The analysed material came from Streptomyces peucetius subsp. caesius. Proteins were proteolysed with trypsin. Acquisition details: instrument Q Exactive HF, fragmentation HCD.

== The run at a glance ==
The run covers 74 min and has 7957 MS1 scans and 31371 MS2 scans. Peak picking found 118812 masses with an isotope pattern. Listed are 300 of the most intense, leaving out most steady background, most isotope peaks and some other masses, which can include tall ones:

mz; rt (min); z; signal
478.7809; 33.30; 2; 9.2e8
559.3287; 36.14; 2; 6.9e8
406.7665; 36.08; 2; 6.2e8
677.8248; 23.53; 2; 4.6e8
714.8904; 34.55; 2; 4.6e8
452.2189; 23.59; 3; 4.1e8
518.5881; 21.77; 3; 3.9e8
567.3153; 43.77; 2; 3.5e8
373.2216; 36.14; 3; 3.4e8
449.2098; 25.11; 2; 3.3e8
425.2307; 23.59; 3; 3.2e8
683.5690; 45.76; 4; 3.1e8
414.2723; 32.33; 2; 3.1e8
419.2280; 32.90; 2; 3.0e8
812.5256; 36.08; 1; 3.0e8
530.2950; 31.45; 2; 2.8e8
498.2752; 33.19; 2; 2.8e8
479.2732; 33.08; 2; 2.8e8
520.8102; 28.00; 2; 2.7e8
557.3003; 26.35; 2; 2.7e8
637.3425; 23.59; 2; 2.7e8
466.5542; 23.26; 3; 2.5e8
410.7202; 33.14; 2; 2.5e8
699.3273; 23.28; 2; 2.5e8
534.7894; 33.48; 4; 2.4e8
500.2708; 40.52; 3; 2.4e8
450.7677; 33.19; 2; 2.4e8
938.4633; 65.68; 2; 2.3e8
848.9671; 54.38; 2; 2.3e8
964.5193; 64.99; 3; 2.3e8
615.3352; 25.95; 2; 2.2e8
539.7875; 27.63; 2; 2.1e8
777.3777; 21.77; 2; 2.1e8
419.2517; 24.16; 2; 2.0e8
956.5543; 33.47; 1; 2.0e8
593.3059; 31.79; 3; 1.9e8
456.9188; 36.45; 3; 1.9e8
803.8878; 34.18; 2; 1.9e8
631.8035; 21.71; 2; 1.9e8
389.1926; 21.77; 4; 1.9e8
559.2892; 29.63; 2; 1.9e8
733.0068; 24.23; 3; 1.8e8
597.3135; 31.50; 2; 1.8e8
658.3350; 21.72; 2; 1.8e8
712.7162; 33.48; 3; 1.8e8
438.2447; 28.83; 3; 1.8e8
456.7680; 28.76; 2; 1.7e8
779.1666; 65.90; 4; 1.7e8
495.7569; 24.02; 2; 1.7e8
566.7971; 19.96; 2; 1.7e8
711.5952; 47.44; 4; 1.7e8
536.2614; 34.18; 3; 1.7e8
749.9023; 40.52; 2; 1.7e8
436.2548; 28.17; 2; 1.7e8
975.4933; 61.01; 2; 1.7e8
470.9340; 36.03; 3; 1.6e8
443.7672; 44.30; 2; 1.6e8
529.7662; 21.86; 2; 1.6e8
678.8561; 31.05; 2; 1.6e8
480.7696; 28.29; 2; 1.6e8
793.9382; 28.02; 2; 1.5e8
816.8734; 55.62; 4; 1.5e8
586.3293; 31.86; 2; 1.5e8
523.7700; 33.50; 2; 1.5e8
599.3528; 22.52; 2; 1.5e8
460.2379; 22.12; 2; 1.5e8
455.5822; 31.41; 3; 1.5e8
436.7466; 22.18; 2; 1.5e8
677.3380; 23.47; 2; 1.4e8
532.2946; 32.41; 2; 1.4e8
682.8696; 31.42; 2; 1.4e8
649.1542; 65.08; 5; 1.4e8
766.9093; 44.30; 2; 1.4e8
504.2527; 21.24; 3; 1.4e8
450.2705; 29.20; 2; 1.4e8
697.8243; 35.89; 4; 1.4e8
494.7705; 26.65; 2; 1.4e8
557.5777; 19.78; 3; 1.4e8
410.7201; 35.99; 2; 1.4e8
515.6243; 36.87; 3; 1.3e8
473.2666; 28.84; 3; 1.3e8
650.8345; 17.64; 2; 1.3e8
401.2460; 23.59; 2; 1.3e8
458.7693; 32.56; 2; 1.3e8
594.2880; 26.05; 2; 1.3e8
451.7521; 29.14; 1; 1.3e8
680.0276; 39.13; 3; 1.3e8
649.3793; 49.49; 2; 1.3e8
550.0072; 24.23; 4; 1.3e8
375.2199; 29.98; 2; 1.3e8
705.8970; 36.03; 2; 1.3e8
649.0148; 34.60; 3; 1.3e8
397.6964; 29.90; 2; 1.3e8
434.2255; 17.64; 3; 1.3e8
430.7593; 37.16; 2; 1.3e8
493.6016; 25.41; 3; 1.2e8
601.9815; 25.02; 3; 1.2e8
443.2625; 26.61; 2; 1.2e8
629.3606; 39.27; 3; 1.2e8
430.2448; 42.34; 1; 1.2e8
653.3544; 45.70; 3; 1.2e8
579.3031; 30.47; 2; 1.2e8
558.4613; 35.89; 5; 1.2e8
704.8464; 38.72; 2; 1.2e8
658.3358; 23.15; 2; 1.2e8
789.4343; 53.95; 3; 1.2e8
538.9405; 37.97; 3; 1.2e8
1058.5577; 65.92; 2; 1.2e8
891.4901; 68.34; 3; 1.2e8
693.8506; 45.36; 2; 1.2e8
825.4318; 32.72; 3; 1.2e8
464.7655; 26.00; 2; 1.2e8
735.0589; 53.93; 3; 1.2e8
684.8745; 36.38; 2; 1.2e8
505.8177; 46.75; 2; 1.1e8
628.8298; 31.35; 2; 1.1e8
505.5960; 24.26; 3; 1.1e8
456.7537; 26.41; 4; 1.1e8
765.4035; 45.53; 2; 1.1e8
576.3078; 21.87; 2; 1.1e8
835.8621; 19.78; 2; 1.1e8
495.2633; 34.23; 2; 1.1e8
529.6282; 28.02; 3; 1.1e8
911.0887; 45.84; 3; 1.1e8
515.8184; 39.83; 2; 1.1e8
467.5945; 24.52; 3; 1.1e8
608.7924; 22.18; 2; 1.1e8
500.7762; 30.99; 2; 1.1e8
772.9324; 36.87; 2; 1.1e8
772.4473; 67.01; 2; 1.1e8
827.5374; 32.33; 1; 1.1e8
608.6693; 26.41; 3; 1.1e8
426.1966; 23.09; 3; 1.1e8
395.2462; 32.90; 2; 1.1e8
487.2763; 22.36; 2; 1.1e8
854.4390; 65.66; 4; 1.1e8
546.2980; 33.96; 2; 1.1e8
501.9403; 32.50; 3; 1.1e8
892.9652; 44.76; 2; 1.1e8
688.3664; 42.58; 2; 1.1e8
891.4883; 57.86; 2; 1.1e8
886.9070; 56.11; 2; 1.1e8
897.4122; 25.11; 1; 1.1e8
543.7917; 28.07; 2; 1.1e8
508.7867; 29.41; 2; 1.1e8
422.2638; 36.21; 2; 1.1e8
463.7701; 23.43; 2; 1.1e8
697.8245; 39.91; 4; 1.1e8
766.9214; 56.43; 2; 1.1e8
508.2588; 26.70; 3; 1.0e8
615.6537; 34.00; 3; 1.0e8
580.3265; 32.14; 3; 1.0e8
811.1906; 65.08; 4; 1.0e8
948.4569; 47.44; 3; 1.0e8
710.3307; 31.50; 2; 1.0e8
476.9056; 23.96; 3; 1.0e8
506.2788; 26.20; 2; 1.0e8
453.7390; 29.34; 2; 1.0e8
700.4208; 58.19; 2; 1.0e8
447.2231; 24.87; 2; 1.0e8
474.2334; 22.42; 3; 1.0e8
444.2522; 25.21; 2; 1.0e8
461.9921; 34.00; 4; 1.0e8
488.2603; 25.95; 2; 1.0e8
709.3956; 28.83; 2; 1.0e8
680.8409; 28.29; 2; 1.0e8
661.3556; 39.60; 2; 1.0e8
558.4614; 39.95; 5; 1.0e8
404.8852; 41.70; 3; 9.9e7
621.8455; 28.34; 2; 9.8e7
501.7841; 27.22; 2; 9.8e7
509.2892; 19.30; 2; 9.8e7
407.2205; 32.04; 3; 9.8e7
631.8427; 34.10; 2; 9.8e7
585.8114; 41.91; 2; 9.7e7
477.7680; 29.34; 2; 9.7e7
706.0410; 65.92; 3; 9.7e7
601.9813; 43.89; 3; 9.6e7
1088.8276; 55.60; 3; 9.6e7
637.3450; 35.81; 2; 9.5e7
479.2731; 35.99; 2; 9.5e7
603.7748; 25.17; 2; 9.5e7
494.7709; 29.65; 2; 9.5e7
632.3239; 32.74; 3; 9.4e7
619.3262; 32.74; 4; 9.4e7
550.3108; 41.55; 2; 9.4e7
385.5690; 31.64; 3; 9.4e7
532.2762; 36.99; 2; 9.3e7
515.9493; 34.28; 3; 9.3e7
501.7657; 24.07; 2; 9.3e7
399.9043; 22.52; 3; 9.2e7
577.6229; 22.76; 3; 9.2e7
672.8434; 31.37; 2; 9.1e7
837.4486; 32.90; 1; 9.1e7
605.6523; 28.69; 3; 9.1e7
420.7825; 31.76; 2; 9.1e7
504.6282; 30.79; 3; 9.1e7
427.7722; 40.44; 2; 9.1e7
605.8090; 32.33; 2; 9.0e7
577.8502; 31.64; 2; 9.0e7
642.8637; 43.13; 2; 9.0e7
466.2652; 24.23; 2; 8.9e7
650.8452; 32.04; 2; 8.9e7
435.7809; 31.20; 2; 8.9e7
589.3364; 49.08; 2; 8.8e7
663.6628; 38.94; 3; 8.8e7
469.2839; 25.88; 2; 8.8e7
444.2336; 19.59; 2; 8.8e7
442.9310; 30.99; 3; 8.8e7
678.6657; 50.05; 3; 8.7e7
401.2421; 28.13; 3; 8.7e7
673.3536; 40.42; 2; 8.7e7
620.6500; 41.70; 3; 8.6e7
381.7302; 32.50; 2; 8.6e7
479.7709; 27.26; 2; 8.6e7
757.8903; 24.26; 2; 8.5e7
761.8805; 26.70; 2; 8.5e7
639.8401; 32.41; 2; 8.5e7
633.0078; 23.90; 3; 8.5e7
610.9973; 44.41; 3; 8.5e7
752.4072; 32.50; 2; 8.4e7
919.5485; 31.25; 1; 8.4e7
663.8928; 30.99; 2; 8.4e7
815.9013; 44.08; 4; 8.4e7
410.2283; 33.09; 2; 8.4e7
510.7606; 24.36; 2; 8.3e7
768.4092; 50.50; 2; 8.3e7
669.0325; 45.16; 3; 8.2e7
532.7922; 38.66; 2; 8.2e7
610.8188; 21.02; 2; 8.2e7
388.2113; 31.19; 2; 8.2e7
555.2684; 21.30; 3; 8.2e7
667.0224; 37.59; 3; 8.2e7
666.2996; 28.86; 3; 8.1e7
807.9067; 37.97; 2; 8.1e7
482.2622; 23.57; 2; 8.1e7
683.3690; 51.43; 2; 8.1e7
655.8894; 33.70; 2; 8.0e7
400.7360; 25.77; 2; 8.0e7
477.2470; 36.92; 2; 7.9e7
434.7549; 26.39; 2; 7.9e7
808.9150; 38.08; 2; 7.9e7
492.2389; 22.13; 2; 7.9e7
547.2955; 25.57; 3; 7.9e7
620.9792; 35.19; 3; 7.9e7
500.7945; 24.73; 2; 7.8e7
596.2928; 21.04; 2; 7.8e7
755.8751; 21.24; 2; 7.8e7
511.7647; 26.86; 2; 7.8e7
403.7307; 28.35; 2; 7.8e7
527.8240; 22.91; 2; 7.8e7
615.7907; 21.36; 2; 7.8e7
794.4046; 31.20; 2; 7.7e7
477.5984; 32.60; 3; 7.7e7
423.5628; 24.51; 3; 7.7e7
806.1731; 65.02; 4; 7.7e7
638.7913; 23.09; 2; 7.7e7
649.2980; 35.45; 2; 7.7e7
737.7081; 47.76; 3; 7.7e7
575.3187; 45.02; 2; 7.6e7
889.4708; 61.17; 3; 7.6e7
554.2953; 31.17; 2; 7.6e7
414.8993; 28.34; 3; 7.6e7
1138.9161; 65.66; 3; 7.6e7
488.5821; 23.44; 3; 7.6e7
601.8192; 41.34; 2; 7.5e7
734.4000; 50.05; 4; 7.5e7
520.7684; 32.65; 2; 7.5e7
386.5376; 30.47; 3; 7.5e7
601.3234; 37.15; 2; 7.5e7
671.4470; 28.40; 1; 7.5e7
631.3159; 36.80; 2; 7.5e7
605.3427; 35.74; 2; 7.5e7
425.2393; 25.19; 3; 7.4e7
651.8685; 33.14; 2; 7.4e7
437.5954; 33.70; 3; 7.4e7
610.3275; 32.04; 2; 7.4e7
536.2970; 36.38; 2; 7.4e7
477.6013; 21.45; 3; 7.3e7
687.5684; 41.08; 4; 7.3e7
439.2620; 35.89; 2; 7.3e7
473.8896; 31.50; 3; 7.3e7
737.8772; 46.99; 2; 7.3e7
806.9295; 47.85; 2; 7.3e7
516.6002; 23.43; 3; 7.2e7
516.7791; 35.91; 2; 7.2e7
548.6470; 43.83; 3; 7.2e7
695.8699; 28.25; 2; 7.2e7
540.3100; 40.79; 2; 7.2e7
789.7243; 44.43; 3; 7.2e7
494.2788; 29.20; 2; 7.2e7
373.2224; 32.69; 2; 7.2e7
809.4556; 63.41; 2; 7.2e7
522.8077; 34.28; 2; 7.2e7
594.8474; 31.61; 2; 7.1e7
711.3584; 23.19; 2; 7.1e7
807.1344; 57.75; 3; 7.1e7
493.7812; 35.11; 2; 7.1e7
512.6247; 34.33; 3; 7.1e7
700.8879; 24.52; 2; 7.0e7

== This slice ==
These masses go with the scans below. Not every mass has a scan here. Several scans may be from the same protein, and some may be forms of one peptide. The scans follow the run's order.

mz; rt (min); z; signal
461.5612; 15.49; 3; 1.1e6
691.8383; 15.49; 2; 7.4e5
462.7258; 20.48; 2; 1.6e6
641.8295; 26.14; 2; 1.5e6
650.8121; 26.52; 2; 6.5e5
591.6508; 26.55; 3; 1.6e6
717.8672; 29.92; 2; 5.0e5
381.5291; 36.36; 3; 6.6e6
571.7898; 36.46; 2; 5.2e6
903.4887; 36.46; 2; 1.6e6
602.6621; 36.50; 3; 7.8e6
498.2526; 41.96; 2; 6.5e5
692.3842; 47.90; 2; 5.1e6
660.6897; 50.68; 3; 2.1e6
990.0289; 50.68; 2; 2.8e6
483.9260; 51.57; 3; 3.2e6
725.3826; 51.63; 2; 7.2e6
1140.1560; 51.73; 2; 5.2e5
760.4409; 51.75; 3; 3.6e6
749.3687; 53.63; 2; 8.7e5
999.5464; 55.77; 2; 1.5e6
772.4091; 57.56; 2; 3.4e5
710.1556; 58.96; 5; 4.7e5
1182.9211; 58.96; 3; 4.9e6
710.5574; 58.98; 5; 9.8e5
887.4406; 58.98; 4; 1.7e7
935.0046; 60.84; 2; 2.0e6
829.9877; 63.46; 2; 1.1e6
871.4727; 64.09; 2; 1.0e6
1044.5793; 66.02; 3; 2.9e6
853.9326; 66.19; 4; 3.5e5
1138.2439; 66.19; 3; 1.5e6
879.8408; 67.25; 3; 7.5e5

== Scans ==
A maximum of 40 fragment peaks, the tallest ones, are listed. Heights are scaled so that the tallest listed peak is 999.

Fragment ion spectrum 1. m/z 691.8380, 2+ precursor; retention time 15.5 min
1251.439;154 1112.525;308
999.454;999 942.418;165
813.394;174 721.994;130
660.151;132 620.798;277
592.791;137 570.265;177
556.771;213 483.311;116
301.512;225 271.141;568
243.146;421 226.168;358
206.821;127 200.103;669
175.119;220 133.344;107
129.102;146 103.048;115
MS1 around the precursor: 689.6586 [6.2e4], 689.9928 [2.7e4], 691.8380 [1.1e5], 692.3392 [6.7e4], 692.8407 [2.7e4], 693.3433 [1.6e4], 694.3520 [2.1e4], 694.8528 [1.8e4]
Annotation: 175.119 = y1 +R; 570.265 = y4 +EHE; 942.418 = y7 +EKD; 999.454 = y8 +G; 1112.525 = y9 +I; 556.771 = y9 2+; 620.798 = y11 2+ +GA; 200.103 = b3 +AAG; 271.141 = b4 +A; 813.394 = b9; 243.146 = a4
Proposed sequence: AAGAIGEKDEHER [99%]

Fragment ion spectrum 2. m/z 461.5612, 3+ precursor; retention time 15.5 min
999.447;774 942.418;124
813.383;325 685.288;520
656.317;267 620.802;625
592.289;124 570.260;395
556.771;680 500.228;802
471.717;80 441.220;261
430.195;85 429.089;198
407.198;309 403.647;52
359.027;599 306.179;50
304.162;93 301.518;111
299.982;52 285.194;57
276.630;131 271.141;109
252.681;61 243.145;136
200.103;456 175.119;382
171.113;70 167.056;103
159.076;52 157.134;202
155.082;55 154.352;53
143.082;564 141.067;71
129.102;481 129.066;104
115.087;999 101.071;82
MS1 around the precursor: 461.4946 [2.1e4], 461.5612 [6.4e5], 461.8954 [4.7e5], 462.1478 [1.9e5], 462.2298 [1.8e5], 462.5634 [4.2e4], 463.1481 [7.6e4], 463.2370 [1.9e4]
Same neutral mass as scan 1, in a different charge state and at about the same time. The peaks in common include scan 1's b3, b4, y1, y4, y7, y8, y9 2+ and y11 2+.
Annotation: 175.119 = y1 +R; 304.162 = y2 +E; 441.220 = y3 +H; 570.260 = y4 +E; 685.288 = y5 +D; 813.383 = y6 +K; 407.198 = y6 2+; 942.418 = y7 +E; 471.717 = y7 2+; 999.447 = y8 +G; 500.228 = y8 2+; 556.771 = y9 2+ +I; 592.289 = y10 2+ +A; 620.802 = y11 2+ +G; 656.317 = y12 2+ +A; 143.082 = b2 +AA; 200.103 = b3 +G; 271.141 = b4 +A; 276.630 = y4-H2O 2+; 115.087 = a2; 243.145 = a4; 101.071 = int. AG-CO; 129.066 = int. AG; 171.113 = int. IG; 430.195 = int. GEKD
Proposed sequence: AAGAIGEKDEHER [99%]

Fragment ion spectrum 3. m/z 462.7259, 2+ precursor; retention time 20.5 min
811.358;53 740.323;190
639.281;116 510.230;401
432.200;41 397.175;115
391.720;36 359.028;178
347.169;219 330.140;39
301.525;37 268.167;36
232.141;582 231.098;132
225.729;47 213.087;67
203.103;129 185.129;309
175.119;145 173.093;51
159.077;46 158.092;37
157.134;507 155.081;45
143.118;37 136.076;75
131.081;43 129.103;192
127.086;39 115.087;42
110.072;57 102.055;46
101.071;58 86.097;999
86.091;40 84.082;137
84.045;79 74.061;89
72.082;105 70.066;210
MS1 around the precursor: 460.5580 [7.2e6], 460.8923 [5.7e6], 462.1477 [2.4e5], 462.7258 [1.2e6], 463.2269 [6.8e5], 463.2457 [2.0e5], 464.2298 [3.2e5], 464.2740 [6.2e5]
Annotation: 175.119 = y1 +R; 232.141 = y2 +G; 347.169 = y3 +N(+0.98); 510.230 = y4 +Y; 639.281 = y5 +E; 740.323 = y6 +T; 811.358 = y7 +A; 185.129 = b2 +LA; 158.092 = y1-NH3; 330.140 = y3-NH3; 397.175 = y7-H2O 2+; 268.167 = b3-H2O; 157.134 = a2; 155.081 = int. AT-H2O; 173.093 = int. AT; 203.103 = int. TE-CO; 213.087 = int. TE-H2O; 231.098 = int. TE; 74.061 = T immonium; 84.045 = E-H2O immonium; 86.097 = L/I immonium; 102.055 = E immonium; 136.076 = Y immonium
Proposed sequence: LATEYN(+0.98)GR [99%]

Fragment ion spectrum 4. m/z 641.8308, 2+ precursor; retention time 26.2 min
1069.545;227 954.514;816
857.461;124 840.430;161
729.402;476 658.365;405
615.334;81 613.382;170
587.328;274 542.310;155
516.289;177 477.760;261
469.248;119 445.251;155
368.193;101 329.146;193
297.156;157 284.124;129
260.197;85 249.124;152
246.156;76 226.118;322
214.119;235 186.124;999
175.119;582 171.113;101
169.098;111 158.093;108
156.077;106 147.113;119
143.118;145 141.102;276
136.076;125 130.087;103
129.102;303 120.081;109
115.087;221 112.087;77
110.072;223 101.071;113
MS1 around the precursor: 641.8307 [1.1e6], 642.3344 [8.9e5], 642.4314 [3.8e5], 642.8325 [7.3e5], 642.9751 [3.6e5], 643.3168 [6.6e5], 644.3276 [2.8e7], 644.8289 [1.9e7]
Annotation: 175.119 = y1 +R; 246.156 = y2 +A; 445.251 = y4 +AQ; 954.514 = y9; 477.760 = y9 2+; 1069.545 = y10 +D; 214.119 = b3 +AAA; 329.146 = b4 +D; 158.093 = y1-NH3; 469.248 = y9-NH3 2+; 115.087 = a2; 186.124 = a3; 101.071 = Q immonium; 110.072 = H immonium; 112.087 = R-NH3 immonium
Proposed sequence: AAADHTLTGAQAR [99%]

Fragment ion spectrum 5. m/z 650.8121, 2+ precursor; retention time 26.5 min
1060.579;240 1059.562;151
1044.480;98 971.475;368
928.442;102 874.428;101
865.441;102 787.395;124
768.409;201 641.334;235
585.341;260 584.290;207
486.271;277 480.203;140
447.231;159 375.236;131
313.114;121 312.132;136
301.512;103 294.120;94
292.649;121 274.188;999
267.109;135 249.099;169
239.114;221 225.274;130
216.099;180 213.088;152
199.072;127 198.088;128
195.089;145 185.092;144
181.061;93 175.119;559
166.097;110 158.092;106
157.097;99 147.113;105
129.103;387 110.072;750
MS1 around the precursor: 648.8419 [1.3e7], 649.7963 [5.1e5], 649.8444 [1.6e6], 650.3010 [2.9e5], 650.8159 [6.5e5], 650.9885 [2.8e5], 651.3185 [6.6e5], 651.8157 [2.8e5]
Annotation: 175.119 = y1 +R; 274.188 = y2 +V; 486.271 = y4 +PD; 585.341 = y5 +V; 787.395 = y7 +SD; 874.428 = y8 +S; 971.475 = y9 +P; 216.099 = b2 +QS; 158.092 = y1-NH3; 198.088 = b2-H2O; 199.072 = b2-NH3; 312.132 = b3-H2O; 313.114 = b3-NH3; 157.097 = int. PS-CO; 185.092 = int. PS; 213.088 = int. PD
Proposed sequence: QSNPSSDVPDVR [99%]

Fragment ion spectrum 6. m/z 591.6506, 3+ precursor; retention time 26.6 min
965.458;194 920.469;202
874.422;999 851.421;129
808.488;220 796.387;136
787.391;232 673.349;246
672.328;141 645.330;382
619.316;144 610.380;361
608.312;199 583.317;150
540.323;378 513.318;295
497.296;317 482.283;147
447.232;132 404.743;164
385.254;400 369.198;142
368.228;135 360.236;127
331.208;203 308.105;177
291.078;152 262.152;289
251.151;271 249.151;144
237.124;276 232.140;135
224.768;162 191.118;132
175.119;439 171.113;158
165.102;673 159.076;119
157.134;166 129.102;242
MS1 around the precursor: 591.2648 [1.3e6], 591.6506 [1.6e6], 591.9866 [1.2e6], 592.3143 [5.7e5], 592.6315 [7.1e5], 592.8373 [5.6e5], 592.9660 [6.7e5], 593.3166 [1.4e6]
Annotation: nothing assigned
Proposed sequence: no confident match
Seems to contain ions of: FC(+57.02)SNC(+57.02)GAPLR/2 at m/z 591.26, with 175.119 = y1; 308.105 = b2; 385.254 = y3; 513.318 = y5; 673.349 = y6; 787.391 = y7; 874.422 = y8

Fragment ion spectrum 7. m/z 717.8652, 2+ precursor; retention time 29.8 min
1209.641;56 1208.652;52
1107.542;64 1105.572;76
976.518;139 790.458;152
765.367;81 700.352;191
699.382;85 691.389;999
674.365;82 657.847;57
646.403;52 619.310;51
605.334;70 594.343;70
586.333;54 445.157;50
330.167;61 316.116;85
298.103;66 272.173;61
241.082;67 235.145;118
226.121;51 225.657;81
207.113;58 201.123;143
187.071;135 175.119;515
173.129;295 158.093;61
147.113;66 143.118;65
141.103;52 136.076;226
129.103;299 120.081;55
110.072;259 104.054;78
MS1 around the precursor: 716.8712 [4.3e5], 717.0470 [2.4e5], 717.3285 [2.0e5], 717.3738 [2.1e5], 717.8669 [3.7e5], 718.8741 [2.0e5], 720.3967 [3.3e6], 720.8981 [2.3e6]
Annotation: 175.119 = y1 +R; 272.173 = y2 +P; 594.343 = y6; 691.389 = y7 +P; 790.458 = y8 +V; 976.518 = y10 +GE; 1105.572 = y11 +E; 201.123 = b2 +SI; 330.167 = b3 +E; 158.093 = y1-NH3; 674.365 = y7-NH3; 173.129 = a2; 187.071 = int. EG; 226.121 = int. PAG; 298.103 = int. EEG-H2O; 316.116 = int. EEG; 445.157 = int. EEGE
Proposed sequence: SIEEGEVPPPAGPR [99%]

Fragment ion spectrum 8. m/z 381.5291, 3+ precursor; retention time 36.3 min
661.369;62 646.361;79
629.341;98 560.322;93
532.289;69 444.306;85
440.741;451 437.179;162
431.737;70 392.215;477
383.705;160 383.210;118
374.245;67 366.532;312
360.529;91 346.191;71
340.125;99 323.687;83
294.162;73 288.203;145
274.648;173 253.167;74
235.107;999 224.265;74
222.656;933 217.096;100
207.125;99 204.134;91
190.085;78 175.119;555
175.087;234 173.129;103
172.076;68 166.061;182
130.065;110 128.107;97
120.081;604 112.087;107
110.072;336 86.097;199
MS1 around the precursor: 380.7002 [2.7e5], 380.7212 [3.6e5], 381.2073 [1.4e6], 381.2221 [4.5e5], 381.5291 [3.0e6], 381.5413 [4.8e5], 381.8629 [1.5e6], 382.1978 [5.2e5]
Annotation: 175.119 = y1 +R; 444.306 = y3 +LR; 222.656 = y3 2+; 646.361 = y5 +SD; 323.687 = y5 2+; 392.215 = y6 2+ +H; 440.741 = y7 2+ +P; 294.162 = y7 3+; 629.341 = y5-NH3; 383.210 = y6-H2O 2+; 383.705 = y6-NH3 2+; 431.737 = y7-H2O 2+; 235.107 = a2; 340.125 = int. HSD; 437.179 = int. PHSD; 86.097 = L/I immonium; 110.072 = H immonium; 112.087 = R-NH3 immonium; 120.081 = F immonium
Proposed sequence: DFPHSDLRR [99%]

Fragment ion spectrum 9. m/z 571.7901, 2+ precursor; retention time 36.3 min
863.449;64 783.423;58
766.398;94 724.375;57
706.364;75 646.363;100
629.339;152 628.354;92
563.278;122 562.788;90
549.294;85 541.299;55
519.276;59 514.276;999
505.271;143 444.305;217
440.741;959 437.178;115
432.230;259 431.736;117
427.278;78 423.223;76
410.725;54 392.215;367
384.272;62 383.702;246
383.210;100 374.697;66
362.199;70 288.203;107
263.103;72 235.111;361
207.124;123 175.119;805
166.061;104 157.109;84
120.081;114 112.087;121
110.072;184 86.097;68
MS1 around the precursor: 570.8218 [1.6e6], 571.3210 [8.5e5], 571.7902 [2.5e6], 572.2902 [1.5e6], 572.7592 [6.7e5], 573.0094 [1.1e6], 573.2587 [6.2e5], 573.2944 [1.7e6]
The same neutral mass as scan 8, at another charge and at about the same time. Recurring here: scan 8's y1, y3, y5, y6 2+ and y7 2+.
Annotation: 175.119 = y1 +R; 444.305 = y3 +LR; 646.363 = y5 +SD; 783.423 = y6 +H; 392.215 = y6 2+; 440.741 = y7 2+ +P; 514.276 = y8 2+ +F; 263.103 = b2 +DF; 157.109 = y1-H2O; 427.278 = y3-NH3; 628.354 = y5-H2O; 629.339 = y5-NH3; 766.398 = y6-NH3; 383.210 = y6-H2O 2+; 383.702 = y6-NH3 2+; 863.449 = y7-NH3; 431.736 = y7-H2O 2+; 432.230 = y7-NH3 2+; 505.271 = y8-H2O 2+; 235.111 = a2; 562.788 = precursor-H2O 2+; 563.278 = precursor-NH3 2+; 437.178 = int. PHSD; 706.364 = int. PHSDLR; 86.097 = L/I immonium; 110.072 = H immonium; 112.087 = R-NH3 immonium; 120.081 = F immonium
Proposed sequence: DFPHSDLRR [98%]

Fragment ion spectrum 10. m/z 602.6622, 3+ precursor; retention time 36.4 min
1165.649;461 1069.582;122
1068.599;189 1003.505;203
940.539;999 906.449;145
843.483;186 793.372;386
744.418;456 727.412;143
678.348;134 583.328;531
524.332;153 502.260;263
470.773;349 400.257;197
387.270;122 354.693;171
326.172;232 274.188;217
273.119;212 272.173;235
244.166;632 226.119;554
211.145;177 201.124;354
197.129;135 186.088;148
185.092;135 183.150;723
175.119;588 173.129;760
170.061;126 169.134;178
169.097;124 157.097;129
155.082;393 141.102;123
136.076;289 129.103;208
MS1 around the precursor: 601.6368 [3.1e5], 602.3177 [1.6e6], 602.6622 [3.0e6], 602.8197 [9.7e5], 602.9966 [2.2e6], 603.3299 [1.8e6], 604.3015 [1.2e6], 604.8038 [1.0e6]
Annotation: 175.119 = y1 +R; 274.188 = y2 +V; 387.270 = y3 +L; 524.332 = y4 +H; 744.418 = y6 +GY; 843.483 = y7 +V; 940.539 = y8 +P; 470.773 = y8 2+; 1068.599 = y10 +GA; 1165.649 = y11 +P; 583.328 = y11 2+; 201.124 = b2 +LS; 173.129 = a2; 129.103 = int. VG-CO; 141.102 = int. PA-CO; 155.082 = int. PG; 157.097 = int. VG; 169.097 = int. PA; 169.134 = int. PV-CO; 185.092 = int. SP; 186.088 = int. GQ; 197.129 = int. PV; 226.119 = int. APG; 273.119 = int. SGQ; 136.076 = Y immonium
Proposed sequence: LSGQSPAPGAPVGYHLVR [99%]
Protein: Type VII secretion integral membrane protein EccD (eccD, A0ABY6IFT0)
Looks chimeric with: TVPIDYDGVPK/2 at m/z 602.32, with 244.166 = y2; 400.257 = y4; 678.348 = y6; 793.372 = y7; 1003.505 = y9

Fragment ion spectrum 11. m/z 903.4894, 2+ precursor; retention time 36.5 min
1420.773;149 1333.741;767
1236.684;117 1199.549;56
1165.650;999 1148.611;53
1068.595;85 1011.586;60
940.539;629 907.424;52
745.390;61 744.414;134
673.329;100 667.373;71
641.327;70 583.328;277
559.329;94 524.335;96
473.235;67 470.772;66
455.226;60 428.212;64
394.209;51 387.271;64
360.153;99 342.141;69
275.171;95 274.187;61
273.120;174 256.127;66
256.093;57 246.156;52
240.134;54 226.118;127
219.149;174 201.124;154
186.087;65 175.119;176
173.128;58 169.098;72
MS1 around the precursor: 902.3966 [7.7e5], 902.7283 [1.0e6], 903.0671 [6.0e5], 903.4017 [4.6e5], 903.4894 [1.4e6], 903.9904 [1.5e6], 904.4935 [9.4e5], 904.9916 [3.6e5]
Same neutral mass as scan 10, at another charge and at about the same time. Shared peaks include that scan's y2, y3, y4, y6, y8, y10, y11 and y11 2+.
Annotation: 175.119 = y1 +R; 274.187 = y2 +V; 387.271 = y3 +L; 524.335 = y4 +H; 744.414 = y6 +GY; 940.539 = y8 +PV; 1068.595 = y10 +GA; 1165.650 = y11 +P; 583.328 = y11 2+; 1236.684 = y12 +A; 1333.741 = y13 +P; 667.373 = y13 2+; 1420.773 = y14 +S; 201.124 = b2 +LS; 473.235 = b5 +GQS; 641.327 = b7 +PA; 240.134 = b3-H2O; 455.226 = b5-H2O; 173.128 = a2; 169.098 = int. PA; 186.087 = int. GQ; 226.118 = int. APG; 256.127 = int. SPA; 273.120 = int. SGQ; 360.153 = int. SGQS; 394.209 = int. PAPGA
Proposed sequence: LSGQSPAPGAPVGYHLVR [99%]
Protein: Type VII secretion integral membrane protein EccD (eccD, A0ABY6IFT0)

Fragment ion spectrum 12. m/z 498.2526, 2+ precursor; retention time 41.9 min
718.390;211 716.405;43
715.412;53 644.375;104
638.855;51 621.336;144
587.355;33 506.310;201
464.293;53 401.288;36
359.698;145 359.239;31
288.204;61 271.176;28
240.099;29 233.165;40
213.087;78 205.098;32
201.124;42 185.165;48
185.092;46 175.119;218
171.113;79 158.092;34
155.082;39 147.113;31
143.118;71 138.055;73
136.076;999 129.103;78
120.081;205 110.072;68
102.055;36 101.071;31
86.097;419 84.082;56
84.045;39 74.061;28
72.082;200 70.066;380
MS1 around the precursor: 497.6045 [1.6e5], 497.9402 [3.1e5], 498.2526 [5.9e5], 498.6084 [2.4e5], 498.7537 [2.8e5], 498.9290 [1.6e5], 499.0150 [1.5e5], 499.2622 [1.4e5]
Annotation: 175.119 = y1 +R; 288.204 = y2 +I; 359.239 = y3 +A; 506.310 = y4 +F; 621.336 = y5 +D; 718.390 = y6 +P; 359.698 = y6 2+; 158.092 = y1-NH3; 271.176 = y2-NH3; 185.092 = int. PD-CO; 213.087 = int. PD; 70.066 = P immonium; 86.097 = L/I immonium; 120.081 = F immonium; 136.076 = Y immonium
Proposed sequence: GGYPDFAIR [99%]
Protein: acylphosphatase (OGH68_26455, A0ABY6ICB8)
Looks chimeric with: VAVAGASGYAGGEILR/3 at m/z 497.61, with 171.113 = b2; 401.288 = y3; 587.355 = y5; 644.375 = y6; 715.412 = y7

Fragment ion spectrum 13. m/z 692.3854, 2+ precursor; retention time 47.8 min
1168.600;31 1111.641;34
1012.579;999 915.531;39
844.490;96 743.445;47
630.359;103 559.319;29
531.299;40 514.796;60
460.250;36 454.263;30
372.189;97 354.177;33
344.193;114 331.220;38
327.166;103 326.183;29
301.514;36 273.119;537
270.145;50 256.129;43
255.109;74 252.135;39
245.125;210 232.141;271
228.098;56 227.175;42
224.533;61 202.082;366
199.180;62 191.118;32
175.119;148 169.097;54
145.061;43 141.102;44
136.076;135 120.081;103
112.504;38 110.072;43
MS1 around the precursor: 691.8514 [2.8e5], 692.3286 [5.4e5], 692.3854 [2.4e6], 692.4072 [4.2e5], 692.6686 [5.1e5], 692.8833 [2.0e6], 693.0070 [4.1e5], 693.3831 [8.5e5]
Annotation: nothing assigned
Proposed sequence: unidentified

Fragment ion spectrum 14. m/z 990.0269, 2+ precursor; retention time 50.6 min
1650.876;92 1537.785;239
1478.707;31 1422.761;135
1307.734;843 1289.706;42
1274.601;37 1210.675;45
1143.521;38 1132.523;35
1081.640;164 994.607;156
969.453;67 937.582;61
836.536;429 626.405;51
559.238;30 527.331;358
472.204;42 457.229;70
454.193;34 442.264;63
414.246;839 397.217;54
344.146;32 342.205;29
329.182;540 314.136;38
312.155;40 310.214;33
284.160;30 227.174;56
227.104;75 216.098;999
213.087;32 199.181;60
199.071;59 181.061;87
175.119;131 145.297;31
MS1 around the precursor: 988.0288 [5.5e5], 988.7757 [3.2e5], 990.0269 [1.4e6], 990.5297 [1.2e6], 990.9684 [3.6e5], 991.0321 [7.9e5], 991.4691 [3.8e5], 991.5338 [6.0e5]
Annotation: 175.119 = y1 +R; 414.246 = y4 +PAA; 527.331 = y5 +I; 626.405 = y6 +V; 836.536 = y8 +PL; 937.582 = y9 +T; 994.607 = y10 +G; 1081.640 = y11 +S; 1210.675 = y12 +E; 1307.734 = y13 +P; 1422.761 = y14 +D; 1537.785 = y15 +D; 1650.876 = y16 +I; 216.098 = b2 +SQ; 329.182 = b3 +I; 442.264 = b4 +I; 1143.521 = b11; 397.217 = y4-NH3; 199.071 = b2-NH3; 312.155 = b3-NH3; 199.181 = int. II-CO; 213.087 = int. DP; 227.104 = int. PE; 227.174 = int. II; 310.214 = int. PLV; 314.136 = int. PES; 342.205 = int. IID; 344.146 = int. IDD; 457.229 = int. IIDD; 472.204 = int. PESGT
Proposed sequence: SQIIDDPESGTPLVIPAAR [99%]

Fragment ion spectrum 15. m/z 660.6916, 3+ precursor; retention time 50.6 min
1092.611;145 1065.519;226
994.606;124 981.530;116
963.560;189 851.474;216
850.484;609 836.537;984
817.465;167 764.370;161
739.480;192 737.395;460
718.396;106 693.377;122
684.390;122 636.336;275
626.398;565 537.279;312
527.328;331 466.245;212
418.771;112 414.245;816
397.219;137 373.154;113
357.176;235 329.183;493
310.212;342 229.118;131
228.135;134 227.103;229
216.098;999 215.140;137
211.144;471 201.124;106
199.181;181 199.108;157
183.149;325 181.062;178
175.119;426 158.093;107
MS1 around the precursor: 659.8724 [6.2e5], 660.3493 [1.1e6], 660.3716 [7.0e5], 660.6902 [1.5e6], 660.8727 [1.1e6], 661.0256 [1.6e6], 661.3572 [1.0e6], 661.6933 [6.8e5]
Annotation: 175.119 = y1 +R; 414.245 = y4 +PAA; 527.328 = y5 +I; 626.398 = y6 +V; 739.480 = y7 +L; 836.537 = y8 +P; 418.771 = y8 2+; 994.606 = y10 +GT; 216.098 = b2 +SQ; 329.183 = b3 +I; 158.093 = y1-NH3; 397.219 = y4-NH3; 183.149 = int. PL-CO; 199.108 = int. TP; 201.124 = int. ID-CO; 211.144 = int. PL; 227.103 = int. PE; 229.118 = int. ID; 310.212 = int. PLV
Proposed sequence: SQIIDDPESGTPLVIPAAR as its M+1 isotope [99%]

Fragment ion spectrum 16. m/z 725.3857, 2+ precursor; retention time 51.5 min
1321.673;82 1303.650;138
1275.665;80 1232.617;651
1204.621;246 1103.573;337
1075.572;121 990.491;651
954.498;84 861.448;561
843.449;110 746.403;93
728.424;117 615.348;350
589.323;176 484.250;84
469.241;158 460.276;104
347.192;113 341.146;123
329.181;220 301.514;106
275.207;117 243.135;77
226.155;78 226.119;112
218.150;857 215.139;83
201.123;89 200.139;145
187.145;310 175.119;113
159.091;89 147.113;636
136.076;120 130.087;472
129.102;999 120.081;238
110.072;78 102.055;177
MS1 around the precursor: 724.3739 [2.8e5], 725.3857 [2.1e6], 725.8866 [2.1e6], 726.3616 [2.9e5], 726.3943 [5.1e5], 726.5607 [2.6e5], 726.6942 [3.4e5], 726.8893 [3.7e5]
Annotation: 147.113 = y1 +K; 218.150 = y2 +A; 347.192 = y3 +E; 460.276 = y4 +L; 589.323 = y5 +E; 215.139 = b2 +TI; 861.448 = b7; 990.491 = b8 +E; 1103.573 = b9 +L; 1232.617 = b10 +E; 1303.650 = b11 +A; 129.102 = y1-H2O; 130.087 = y1-NH3; 200.139 = y2-H2O; 201.123 = y2-NH3; 329.181 = y3-H2O; 469.241 = b4-NH3; 187.145 = a2; 1075.572 = a9; 1204.621 = a10; 1275.665 = a11; 243.135 = int. EL; 102.055 = E immonium; 120.081 = F immonium
Proposed sequence: TIDRFLDELEAK [99%]

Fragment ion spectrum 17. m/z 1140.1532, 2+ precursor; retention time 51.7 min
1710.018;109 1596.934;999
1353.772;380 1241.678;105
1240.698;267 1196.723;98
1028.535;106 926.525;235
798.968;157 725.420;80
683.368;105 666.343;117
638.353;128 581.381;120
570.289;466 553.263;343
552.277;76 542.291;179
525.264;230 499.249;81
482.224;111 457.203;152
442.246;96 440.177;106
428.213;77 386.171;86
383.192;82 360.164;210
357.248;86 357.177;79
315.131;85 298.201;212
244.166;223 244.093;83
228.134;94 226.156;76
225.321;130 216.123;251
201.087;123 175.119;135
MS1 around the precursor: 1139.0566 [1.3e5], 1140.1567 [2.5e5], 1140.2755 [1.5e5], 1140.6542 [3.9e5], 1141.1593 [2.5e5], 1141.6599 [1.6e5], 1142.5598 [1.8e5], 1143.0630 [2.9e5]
Annotation: 244.166 = y2 +PK; 357.248 = y3 +L; 1196.723 = y12; 1596.934 = y16; 798.968 = y16 2+; 1710.018 = y17 +I; 457.203 = b5; 570.289 = b6 +I; 683.368 = b7 +I; 226.156 = y2-H2O; 440.177 = b5-NH3; 552.277 = b6-H2O; 553.263 = b6-NH3; 666.343 = b7-NH3; 542.291 = a6; 201.087 = int. AE; 228.134 = int. NI; 244.093 = int. EN; 315.131 = int. AEN; 357.177 = int. ENI; 428.213 = int. AENI
Proposed sequence: AAAENIIPTTTGAAK(+57.02)ATALVLPK [35%]

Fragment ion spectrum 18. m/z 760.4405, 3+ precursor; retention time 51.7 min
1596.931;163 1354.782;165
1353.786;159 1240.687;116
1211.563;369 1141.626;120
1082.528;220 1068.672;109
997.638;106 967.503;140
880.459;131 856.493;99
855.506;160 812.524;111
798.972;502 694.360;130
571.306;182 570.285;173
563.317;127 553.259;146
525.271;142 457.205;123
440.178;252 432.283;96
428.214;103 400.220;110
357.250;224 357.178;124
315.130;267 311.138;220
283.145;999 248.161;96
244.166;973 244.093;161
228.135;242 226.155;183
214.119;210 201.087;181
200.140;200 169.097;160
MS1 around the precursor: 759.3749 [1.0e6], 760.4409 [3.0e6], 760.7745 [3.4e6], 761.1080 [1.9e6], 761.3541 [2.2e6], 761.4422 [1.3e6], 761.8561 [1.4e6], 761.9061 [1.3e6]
Annotation: 244.166 = y2 +PK; 357.250 = y3 +L; 812.524 = y8; 997.638 = y9 +K(+57.02); 1068.672 = y10 +A; 1596.931 = y16; 798.972 = y16 2+; 855.506 = y17 2+ +I; 214.119 = b3 +AAA; 457.205 = b5 +EN; 570.285 = b6 +I; 226.155 = y2-H2O; 440.178 = b5-NH3; 553.259 = b6-NH3; 315.130 = int. AEN; 357.178 = int. ENI; 428.214 = int. AENI
Proposed sequence: AAAENIIPTTTGAAK(+57.02)ATALVLPK [40%]

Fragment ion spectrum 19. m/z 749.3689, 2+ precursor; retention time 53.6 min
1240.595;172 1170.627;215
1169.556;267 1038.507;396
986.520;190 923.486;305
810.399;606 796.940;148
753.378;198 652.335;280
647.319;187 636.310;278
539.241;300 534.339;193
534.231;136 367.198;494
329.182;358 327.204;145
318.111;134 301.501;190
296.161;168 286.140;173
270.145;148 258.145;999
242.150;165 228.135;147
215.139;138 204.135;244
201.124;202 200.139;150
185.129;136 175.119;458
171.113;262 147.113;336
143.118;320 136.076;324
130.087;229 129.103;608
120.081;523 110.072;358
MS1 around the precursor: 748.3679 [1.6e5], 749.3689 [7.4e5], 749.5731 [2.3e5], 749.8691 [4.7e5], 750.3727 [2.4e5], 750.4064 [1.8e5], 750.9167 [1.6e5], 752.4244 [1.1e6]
Annotation: 147.113 = y1 +K; 204.135 = y2 +G; 367.198 = y3 +Y; 539.241 = y5 +GD; 652.335 = y6 +L; 753.378 = y7 +T; 810.399 = y8 +G; 923.486 = y9 +L; 1038.507 = y10 +D; 1169.556 = y11 +M; 1240.595 = y12 +A; 258.145 = b3 +SGL; 329.182 = b4 +A; 129.103 = y1-H2O; 130.087 = y1-NH3; 143.118 = int. GL-CO; 171.113 = int. GL; 185.129 = int. LA; 215.139 = int. TL; 242.150 = int. GLA; 286.140 = int. DLG; 318.111 = int. AMD; 136.076 = Y immonium
Proposed sequence: SGLAMDLGTLGDYGK [99%]

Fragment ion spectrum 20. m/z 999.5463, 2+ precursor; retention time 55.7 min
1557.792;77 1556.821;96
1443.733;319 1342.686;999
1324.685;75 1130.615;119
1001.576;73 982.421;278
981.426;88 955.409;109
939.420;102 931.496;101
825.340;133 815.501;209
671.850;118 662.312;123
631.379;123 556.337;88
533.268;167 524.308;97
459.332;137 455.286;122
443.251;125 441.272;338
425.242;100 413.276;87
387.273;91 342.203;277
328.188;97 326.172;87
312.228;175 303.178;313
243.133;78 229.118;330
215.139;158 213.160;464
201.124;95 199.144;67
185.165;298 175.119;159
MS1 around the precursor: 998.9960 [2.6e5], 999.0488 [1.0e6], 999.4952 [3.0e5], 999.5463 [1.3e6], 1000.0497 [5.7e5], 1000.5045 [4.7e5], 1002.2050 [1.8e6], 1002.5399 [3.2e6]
Annotation: 459.332 = y4; 631.379 = y6 +GD; 815.501 = y8 +AL; 1001.576 = y10 +AD; 1130.615 = y11 +E; 1342.686 = y13 +PD; 671.850 = y13 2+; 1443.733 = y14 +T; 1556.821 = y15 +L; 213.160 = b2 +LV; 312.228 = b3 +V; 441.272 = b4 +E; 1324.685 = y13-H2O; 185.165 = a2; 413.276 = a4; 199.144 = int. VV; 201.124 = int. VE-CO; 215.139 = int. LT; 229.118 = int. VE; 243.133 = int. EL; 328.188 = int. VVE; 342.203 = int. VEL; 443.251 = int. VELT
Proposed sequence: LVVELTPDEADALGDALKK as its M+1 isotope [99%]
Protein: DUF3117 domain-containing protein (OGH68_24025, A0ABY6IB43)

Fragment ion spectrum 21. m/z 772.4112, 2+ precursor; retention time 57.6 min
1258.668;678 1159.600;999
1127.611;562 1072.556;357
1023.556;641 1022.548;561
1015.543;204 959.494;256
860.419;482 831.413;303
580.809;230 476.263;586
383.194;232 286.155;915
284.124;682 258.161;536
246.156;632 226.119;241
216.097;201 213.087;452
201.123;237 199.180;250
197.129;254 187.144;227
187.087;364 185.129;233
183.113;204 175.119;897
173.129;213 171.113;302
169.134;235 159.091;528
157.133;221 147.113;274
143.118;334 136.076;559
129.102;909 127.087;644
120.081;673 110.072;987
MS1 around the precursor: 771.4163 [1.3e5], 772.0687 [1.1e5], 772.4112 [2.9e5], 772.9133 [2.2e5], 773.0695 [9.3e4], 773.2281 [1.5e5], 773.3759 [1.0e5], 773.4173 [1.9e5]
Annotation: 175.119 = y1 +R; 246.156 = y2 +A; 831.413 = y7; 1015.543 = y9 +AL; 1072.556 = y10 +G; 1159.600 = y11 +S; 1258.668 = y12 +V; 286.155 = b2 +VW; 258.161 = a2; 216.097 = int. SGA; 159.091 = W immonium
Proposed sequence: VWVSGALLEVEDAR [99%]

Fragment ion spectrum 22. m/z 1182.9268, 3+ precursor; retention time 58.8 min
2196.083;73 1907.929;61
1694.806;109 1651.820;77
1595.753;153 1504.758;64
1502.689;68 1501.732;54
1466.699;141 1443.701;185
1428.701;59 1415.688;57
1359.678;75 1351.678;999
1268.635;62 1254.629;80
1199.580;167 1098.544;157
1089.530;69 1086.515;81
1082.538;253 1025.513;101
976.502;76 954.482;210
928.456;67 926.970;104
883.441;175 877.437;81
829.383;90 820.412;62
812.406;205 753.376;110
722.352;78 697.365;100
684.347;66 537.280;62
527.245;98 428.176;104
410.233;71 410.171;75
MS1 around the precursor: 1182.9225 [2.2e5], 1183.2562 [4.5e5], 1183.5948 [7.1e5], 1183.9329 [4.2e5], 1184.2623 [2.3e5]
Annotation: 537.280 = y5; 684.347 = y6 +F; 812.406 = y8 +GA; 883.441 = y9 +A; 954.482 = y10 +A; 1025.513 = y11 +A; 1082.538 = y12 +G; 1254.629 = y14 +AT; 1351.678 = y15 +P; 1466.699 = y16 +D; 1595.753 = y17 +E; 1694.806 = y18 +V; 1907.929 = y21 +GGV; 1359.678 = y28 2+; 1501.732 = y30 2+ +FH; 829.383 = b7; 928.456 = b8 +V; 1199.580 = b10 +RD; 1443.701 = b12 +PF; 722.352 = b12 2+; 820.412 = b14 2+ +PV; 877.437 = b16 2+ +GG; 926.970 = b17 2+ +V; 976.502 = b18 2+ +V; 2196.083 = b20 +ED; 1098.544 = b20 2+; 428.176 = b4-H2O; 527.245 = b5-H2O; 1089.530 = b20-H2O 2+
Proposed sequence: ESQTVFHVRDPFPVGGVVEDPATGAAAGAFGAYAR [99%]

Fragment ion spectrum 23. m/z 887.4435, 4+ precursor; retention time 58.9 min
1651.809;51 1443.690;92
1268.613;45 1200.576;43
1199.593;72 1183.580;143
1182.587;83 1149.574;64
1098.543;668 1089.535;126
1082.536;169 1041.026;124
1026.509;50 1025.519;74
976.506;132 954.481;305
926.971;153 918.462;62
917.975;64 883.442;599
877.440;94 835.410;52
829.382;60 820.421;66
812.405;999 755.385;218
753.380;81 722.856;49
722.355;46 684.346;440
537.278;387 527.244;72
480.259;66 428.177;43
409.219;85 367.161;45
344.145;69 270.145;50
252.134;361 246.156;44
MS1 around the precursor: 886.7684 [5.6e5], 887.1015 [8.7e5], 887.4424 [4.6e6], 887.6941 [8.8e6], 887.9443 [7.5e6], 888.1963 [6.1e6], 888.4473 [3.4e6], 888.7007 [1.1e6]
Same neutral mass as scan 22, at another charge and at about the same time. The peaks in common include that scan's b20 2+, y5, y6, y8, y9, y10, y11 and y12.
Annotation: 246.156 = y2 +AR; 409.219 = y3 +Y; 480.259 = y4 +A; 537.278 = y5 +G; 684.346 = y6 +F; 755.385 = y7 +A; 812.405 = y8 +G; 883.442 = y9 +A; 954.481 = y10 +A; 1025.519 = y11 +A; 1082.536 = y12 +G; 1183.580 = y13 +T; 829.382 = b7; 1199.593 = b10 +VRD; 1443.690 = b12 +PF; 722.355 = b12 2+; 820.421 = b14 2+ +PV; 877.440 = b16 2+ +GG; 926.971 = b17 2+ +V; 976.506 = b18 2+ +V; 1041.026 = b19 2+ +E; 1098.543 = b20 2+ +D; 1182.587 = b22 2+ +PA; 428.177 = b4-H2O; 527.244 = b5-H2O; 917.975 = b17-H2O 2+; 918.462 = b17-NH3 2+; 1089.535 = b20-H2O 2+; 252.134 = int. PAT-H2O; 270.145 = int. PAT; 344.145 = int. VED; 722.856 = b12 2+ 13C
Proposed sequence: ESQTVFHVRDPFPVGGVVEDPATGAAAGAFGAYAR [99%]

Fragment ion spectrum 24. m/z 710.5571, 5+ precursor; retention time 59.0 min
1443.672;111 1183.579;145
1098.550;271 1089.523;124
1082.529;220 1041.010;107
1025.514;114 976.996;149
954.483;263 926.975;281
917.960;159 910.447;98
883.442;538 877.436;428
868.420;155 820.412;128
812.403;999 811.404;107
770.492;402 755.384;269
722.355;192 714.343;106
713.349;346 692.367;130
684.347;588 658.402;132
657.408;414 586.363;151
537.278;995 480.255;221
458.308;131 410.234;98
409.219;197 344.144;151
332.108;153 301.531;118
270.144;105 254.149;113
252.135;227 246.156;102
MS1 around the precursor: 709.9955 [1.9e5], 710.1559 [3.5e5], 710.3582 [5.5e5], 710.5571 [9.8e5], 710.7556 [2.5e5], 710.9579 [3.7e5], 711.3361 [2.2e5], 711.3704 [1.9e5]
Annotation: 246.156 = y2 +AR; 409.219 = y3 +Y; 480.255 = y4 +A; 537.278 = y5 +G; 684.347 = y6 +F; 755.384 = y7 +A; 812.403 = y8 +G; 883.442 = y9 +A; 954.483 = y10 +A; 1025.514 = y11 +A; 1082.529 = y12 +G; 1183.579 = y13 +T; 722.355 = b12 2+; 820.412 = b14 2+ +PV; 877.436 = b16 2+ +GG; 926.975 = b17 2+ +V; 1098.550 = b20 2+ +VED; 910.447 = b8-H2O; 713.349 = b12-H2O 2+; 811.404 = b14-H2O 2+; 868.420 = b16-H2O 2+; 917.960 = b17-H2O 2+; 1089.523 = b20-H2O 2+; 252.135 = int. PAT-H2O; 254.149 = int. PVG; 270.144 = int. PAT; 344.144 = int. VED
Proposed sequence: ESQTVFHVRDPFPVGGVVEDPATGAAAGAFGAYAR as its M+2 isotope [99%]

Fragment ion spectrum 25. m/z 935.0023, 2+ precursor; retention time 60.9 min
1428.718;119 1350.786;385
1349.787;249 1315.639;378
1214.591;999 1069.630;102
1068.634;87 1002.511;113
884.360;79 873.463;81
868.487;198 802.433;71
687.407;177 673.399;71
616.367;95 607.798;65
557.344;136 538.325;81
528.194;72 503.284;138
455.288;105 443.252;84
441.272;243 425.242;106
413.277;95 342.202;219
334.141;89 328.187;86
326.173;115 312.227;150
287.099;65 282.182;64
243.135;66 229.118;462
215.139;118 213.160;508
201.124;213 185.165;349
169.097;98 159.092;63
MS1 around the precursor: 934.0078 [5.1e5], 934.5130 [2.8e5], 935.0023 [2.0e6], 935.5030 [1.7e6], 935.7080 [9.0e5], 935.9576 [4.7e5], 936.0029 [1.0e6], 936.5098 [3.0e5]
Annotation: 503.284 = y5; 616.367 = y6 +L; 687.407 = y7 +A; 802.433 = y8 +D; 873.463 = y9 +A; 1002.511 = y10 +E; 1214.591 = y12 +PD; 607.798 = y12 2+; 1315.639 = y13 +T; 1428.718 = y14 +L; 213.160 = b2 +LV; 312.227 = b3 +V; 441.272 = b4 +E; 185.165 = a2; 413.277 = a4; 201.124 = int. VE-CO; 215.139 = int. LT; 229.118 = int. VE; 243.135 = int. EL; 328.187 = int. VVE; 342.202 = int. VEL; 443.252 = int. VELT; 528.194 = int. PDEAD
Proposed sequence: LVVELTPDEADALGDALK [99%]
Protein: DUF3117 domain-containing protein (OGH68_24025, A0ABY6IB43)

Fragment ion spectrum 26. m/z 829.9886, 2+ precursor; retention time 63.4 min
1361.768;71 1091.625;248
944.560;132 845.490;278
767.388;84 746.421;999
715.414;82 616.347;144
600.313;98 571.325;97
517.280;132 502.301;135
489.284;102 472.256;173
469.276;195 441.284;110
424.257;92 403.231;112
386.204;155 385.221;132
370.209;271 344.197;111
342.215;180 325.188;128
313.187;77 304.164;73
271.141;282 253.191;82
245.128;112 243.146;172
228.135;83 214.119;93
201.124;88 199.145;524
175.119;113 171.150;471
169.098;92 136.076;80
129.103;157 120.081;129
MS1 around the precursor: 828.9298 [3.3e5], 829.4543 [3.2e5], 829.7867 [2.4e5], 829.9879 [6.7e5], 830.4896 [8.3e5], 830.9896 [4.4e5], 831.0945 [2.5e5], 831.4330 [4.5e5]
Annotation: 403.231 = y3 +QQK; 502.301 = y4 +V; 746.421 = y6 +PF; 845.490 = y7 +V; 944.560 = y8 +V; 1091.625 = y9 +F; 1361.768 = y13; 199.145 = b2 +VV; 469.276 = b6; 715.414 = b8 +VF; 129.103 = y1-H2O; 385.221 = y3-H2O; 386.204 = y3-NH3; 171.150 = a2; 441.284 = a6; 214.119 = int. VGG; 228.135 = int. VQ; 245.128 = int. PF; 271.141 = int. VGGG; 304.164 = int. GVF; 313.187 = int. VVGG; 344.197 = int. VPF; 472.256 = int. PFVQ; 600.313 = int. PFVQQ; 120.081 = F immonium
Proposed sequence: VVVGGGVFVVPFVQQK [99%]

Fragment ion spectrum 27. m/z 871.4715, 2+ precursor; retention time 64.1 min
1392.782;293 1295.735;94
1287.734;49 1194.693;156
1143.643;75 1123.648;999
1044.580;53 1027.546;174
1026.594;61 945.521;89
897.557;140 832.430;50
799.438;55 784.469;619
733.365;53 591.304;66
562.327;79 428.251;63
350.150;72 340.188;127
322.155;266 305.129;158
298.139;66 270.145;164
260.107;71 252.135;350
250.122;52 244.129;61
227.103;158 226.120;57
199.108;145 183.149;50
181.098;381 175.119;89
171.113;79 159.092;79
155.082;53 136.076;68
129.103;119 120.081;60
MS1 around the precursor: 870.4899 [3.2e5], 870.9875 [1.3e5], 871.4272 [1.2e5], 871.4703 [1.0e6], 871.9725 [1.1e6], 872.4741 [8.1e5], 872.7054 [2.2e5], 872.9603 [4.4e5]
Annotation: 175.119 = y1 +R; 784.469 = y8; 897.557 = y9 +L; 1026.594 = y10 +E; 1123.648 = y11 +P; 562.327 = y11 2+; 1194.693 = y12 +A; 1295.735 = y13 +T; 1392.782 = y14 +P; 350.150 = b2 +WY; 322.155 = a2; 155.082 = int. PG; 171.113 = int. GL; 181.098 = int. PT-H2O; 199.108 = int. PT; 227.103 = int. PE; 252.135 = int. PTA-H2O; 270.145 = int. PTA; 298.139 = int. APE; 340.188 = int. PEL; 136.076 = Y immonium; 159.092 = W immonium
Proposed sequence: WYPTAPELPGLLTAGR [99%]

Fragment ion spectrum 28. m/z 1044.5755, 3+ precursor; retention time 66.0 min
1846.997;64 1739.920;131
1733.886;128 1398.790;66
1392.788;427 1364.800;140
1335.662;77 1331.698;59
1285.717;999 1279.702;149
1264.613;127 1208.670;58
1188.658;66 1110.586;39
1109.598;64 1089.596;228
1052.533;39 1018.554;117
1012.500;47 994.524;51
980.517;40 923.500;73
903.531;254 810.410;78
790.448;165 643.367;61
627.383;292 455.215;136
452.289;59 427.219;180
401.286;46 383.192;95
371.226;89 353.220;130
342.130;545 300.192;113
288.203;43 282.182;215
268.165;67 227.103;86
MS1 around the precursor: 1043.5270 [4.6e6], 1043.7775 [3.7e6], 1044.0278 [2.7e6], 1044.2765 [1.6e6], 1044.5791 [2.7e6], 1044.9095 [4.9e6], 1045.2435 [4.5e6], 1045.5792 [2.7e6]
Annotation: 288.203 = y2 +LR; 401.286 = y3 +I; 627.383 = y5 +PE; 790.448 = y6 +Y; 903.531 = y7 +L; 1018.554 = y8 +D; 1089.596 = y9 +A; 1188.658 = y10 +V; 1285.717 = y11 +P; 643.367 = y11 2+; 1398.790 = y12 +I; 1739.920 = y15 +PED; 1331.698 = y24 2+; 300.192 = b3 +VTV; 1109.598 = b11; 1208.670 = b12 +V; 1279.702 = b13 +A; 1392.788 = b14 +L; 1846.997 = b18; 1110.586 = y20-NH3 2+; 282.182 = b3-H2O; 452.289 = b5-H2O; 227.103 = int. PE; 268.165 = int. VAP; 342.130 = int. PED; 371.226 = int. TVVA; 383.192 = int. VAPD; 455.215 = int. LPED
Proposed sequence: VTVVAPDGRVDVALPEDIPVADLYPEILR [98%]
Protein: Type VII secretion integral membrane protein EccD (eccD, A0ABY6IFT0)

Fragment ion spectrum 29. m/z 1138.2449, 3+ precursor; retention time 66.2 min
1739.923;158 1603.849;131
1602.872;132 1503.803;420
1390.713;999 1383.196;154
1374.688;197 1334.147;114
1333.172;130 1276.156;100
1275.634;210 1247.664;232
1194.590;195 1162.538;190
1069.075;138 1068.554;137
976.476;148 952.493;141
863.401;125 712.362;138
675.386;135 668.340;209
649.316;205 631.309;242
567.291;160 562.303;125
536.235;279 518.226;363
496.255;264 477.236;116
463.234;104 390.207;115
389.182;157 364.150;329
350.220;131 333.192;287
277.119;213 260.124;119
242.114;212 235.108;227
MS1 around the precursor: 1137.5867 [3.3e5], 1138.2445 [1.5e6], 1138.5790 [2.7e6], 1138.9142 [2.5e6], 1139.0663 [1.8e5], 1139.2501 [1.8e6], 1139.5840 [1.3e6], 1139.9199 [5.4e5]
Annotation: 333.192 = y2 +WK; 496.255 = y3 +Y; 567.291 = y4 +A; 668.340 = y5 +T; 952.493 = y8 +GNI; 1194.590 = y11 +GNA; 1390.713 = y13 +PV; 1503.803 = y14 +L; 1602.872 = y15 +V; 1739.923 = y16 +H; 1068.554 = y20 2+; 1275.634 = y24 2+; 1333.172 = y25 2+ +D; 260.124 = b3 +TAS; 536.235 = b5 +FE; 649.316 = b6 +I; 863.401 = b8 +VD; 242.114 = b3-H2O; 389.182 = b4-H2O; 518.226 = b5-H2O; 631.309 = b6-H2O; 235.108 = int. SF; 277.119 = int. FE; 350.220 = int. IHV; 364.150 = int. SFE; 477.236 = int. SFEI; 675.386 = int. PDIHVL
Proposed sequence: TASFEIVDALDDAPDIHVLPVGNAGNITAYWK [99%]

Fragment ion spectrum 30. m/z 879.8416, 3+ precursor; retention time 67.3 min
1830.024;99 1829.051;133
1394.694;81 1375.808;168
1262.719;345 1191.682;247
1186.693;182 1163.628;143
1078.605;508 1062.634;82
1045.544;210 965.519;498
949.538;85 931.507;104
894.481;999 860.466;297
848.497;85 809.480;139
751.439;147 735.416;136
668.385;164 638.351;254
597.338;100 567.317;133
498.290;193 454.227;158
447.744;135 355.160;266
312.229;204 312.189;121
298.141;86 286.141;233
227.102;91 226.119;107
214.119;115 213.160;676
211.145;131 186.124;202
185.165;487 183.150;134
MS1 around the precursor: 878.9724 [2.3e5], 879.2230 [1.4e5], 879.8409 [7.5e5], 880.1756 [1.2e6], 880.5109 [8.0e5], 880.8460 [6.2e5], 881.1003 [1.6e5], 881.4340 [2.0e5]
Annotation: 597.338 = y5; 668.385 = y6 +A; 894.481 = y8 +PE; 447.744 = y8 2+; 965.519 = y9 +A; 1078.605 = y10 +I; 1191.682 = y11 +I; 1829.051 = y18; 213.160 = b2 +LV; 312.229 = b3 +V; 498.290 = b5 +AD; 809.480 = b8 +PLT; 1163.628 = b12; 1262.719 = b13 +V; 1375.808 = b14 +L; 185.165 = a2; 183.150 = int. PL-CO; 211.145 = int. PL; 226.119 = int. PGA; 227.102 = int. PE; 286.141 = int. VAD; 298.141 = int. APE; 355.160 = int. PGAE; 454.227 = int. PGAEV; 567.317 = int. PGAEVL
Proposed sequence: LVVADPLTPGAEVLAIIAPEAVSVHR [99%]

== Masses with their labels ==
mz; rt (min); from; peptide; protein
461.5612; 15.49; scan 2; AAGAIGEKDEHER; -
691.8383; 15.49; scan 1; AAGAIGEKDEHER; -
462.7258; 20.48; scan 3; LATEYN(+0.98)GR; -
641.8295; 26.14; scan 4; AAADHTLTGAQAR; -
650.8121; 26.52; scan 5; QSNPSSDVPDVR; -
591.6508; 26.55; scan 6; unlabelled; -
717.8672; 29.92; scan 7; SIEEGEVPPPAGPR; -
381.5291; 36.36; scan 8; DFPHSDLRR; -
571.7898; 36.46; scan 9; DFPHSDLRR; -
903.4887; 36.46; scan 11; LSGQSPAPGAPVGYHLVR; eccD
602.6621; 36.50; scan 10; LSGQSPAPGAPVGYHLVR; eccD
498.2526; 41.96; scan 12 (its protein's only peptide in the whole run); GGYPDFAIR; acylphosphatase (A0ABY6ICB8) (rests on one peptide)
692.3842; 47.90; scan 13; unlabelled; -
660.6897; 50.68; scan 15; SQIIDDPESGTPLVIPAAR as its M+1 isotope; -
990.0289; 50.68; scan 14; SQIIDDPESGTPLVIPAAR; -
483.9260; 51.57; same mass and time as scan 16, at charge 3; TIDRFLDELEAK; -
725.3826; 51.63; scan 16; TIDRFLDELEAK; -
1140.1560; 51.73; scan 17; AAAENIIPTTTGAAK(+57.02)ATALVLPK (only a guess); -
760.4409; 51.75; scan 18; AAAENIIPTTTGAAK(+57.02)ATALVLPK (only a guess); -
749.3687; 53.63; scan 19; SGLAMDLGTLGDYGK; -
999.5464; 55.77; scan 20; LVVELTPDEADALGDALKK as its M+1 isotope; DUF3117 domain-containing protein (A0ABY6IB43)
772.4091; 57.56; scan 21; VWVSGALLEVEDAR; -
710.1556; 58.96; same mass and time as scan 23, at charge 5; ESQTVFHVRDPFPVGGVVEDPATGAAAGAFGAYAR; -
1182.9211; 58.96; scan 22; ESQTVFHVRDPFPVGGVVEDPATGAAAGAFGAYAR; -
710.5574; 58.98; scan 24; ESQTVFHVRDPFPVGGVVEDPATGAAAGAFGAYAR as its M+2 isotope; -
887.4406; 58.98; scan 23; ESQTVFHVRDPFPVGGVVEDPATGAAAGAFGAYAR; -
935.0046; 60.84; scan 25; LVVELTPDEADALGDALK; DUF3117 domain-containing protein (A0ABY6IB43)
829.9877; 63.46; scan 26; VVVGGGVFVVPFVQQK; -
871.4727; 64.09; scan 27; WYPTAPELPGLLTAGR; -
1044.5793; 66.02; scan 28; VTVVAPDGRVDVALPEDIPVADLYPEILR; eccD
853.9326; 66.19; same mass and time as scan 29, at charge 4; TASFEIVDALDDAPDIHVLPVGNAGNITAYWK; -
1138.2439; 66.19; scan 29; TASFEIVDALDDAPDIHVLPVGNAGNITAYWK; -
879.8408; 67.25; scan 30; LVVADPLTPGAEVLAIIAPEAVSVHR; -

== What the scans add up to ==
- Scans 10, 11 and 28: 2 peptides of Type VII secretion integral membrane protein EccD (eccD, A0ABY6IFT0). These scans cover residues 28-74 of its 499 residues.
- Scans 20 and 25: 2 peptides of DUF3117 domain-containing protein (OGH68_24025, A0ABY6IB43). These scans cover residues 34-52 of its 55 residues.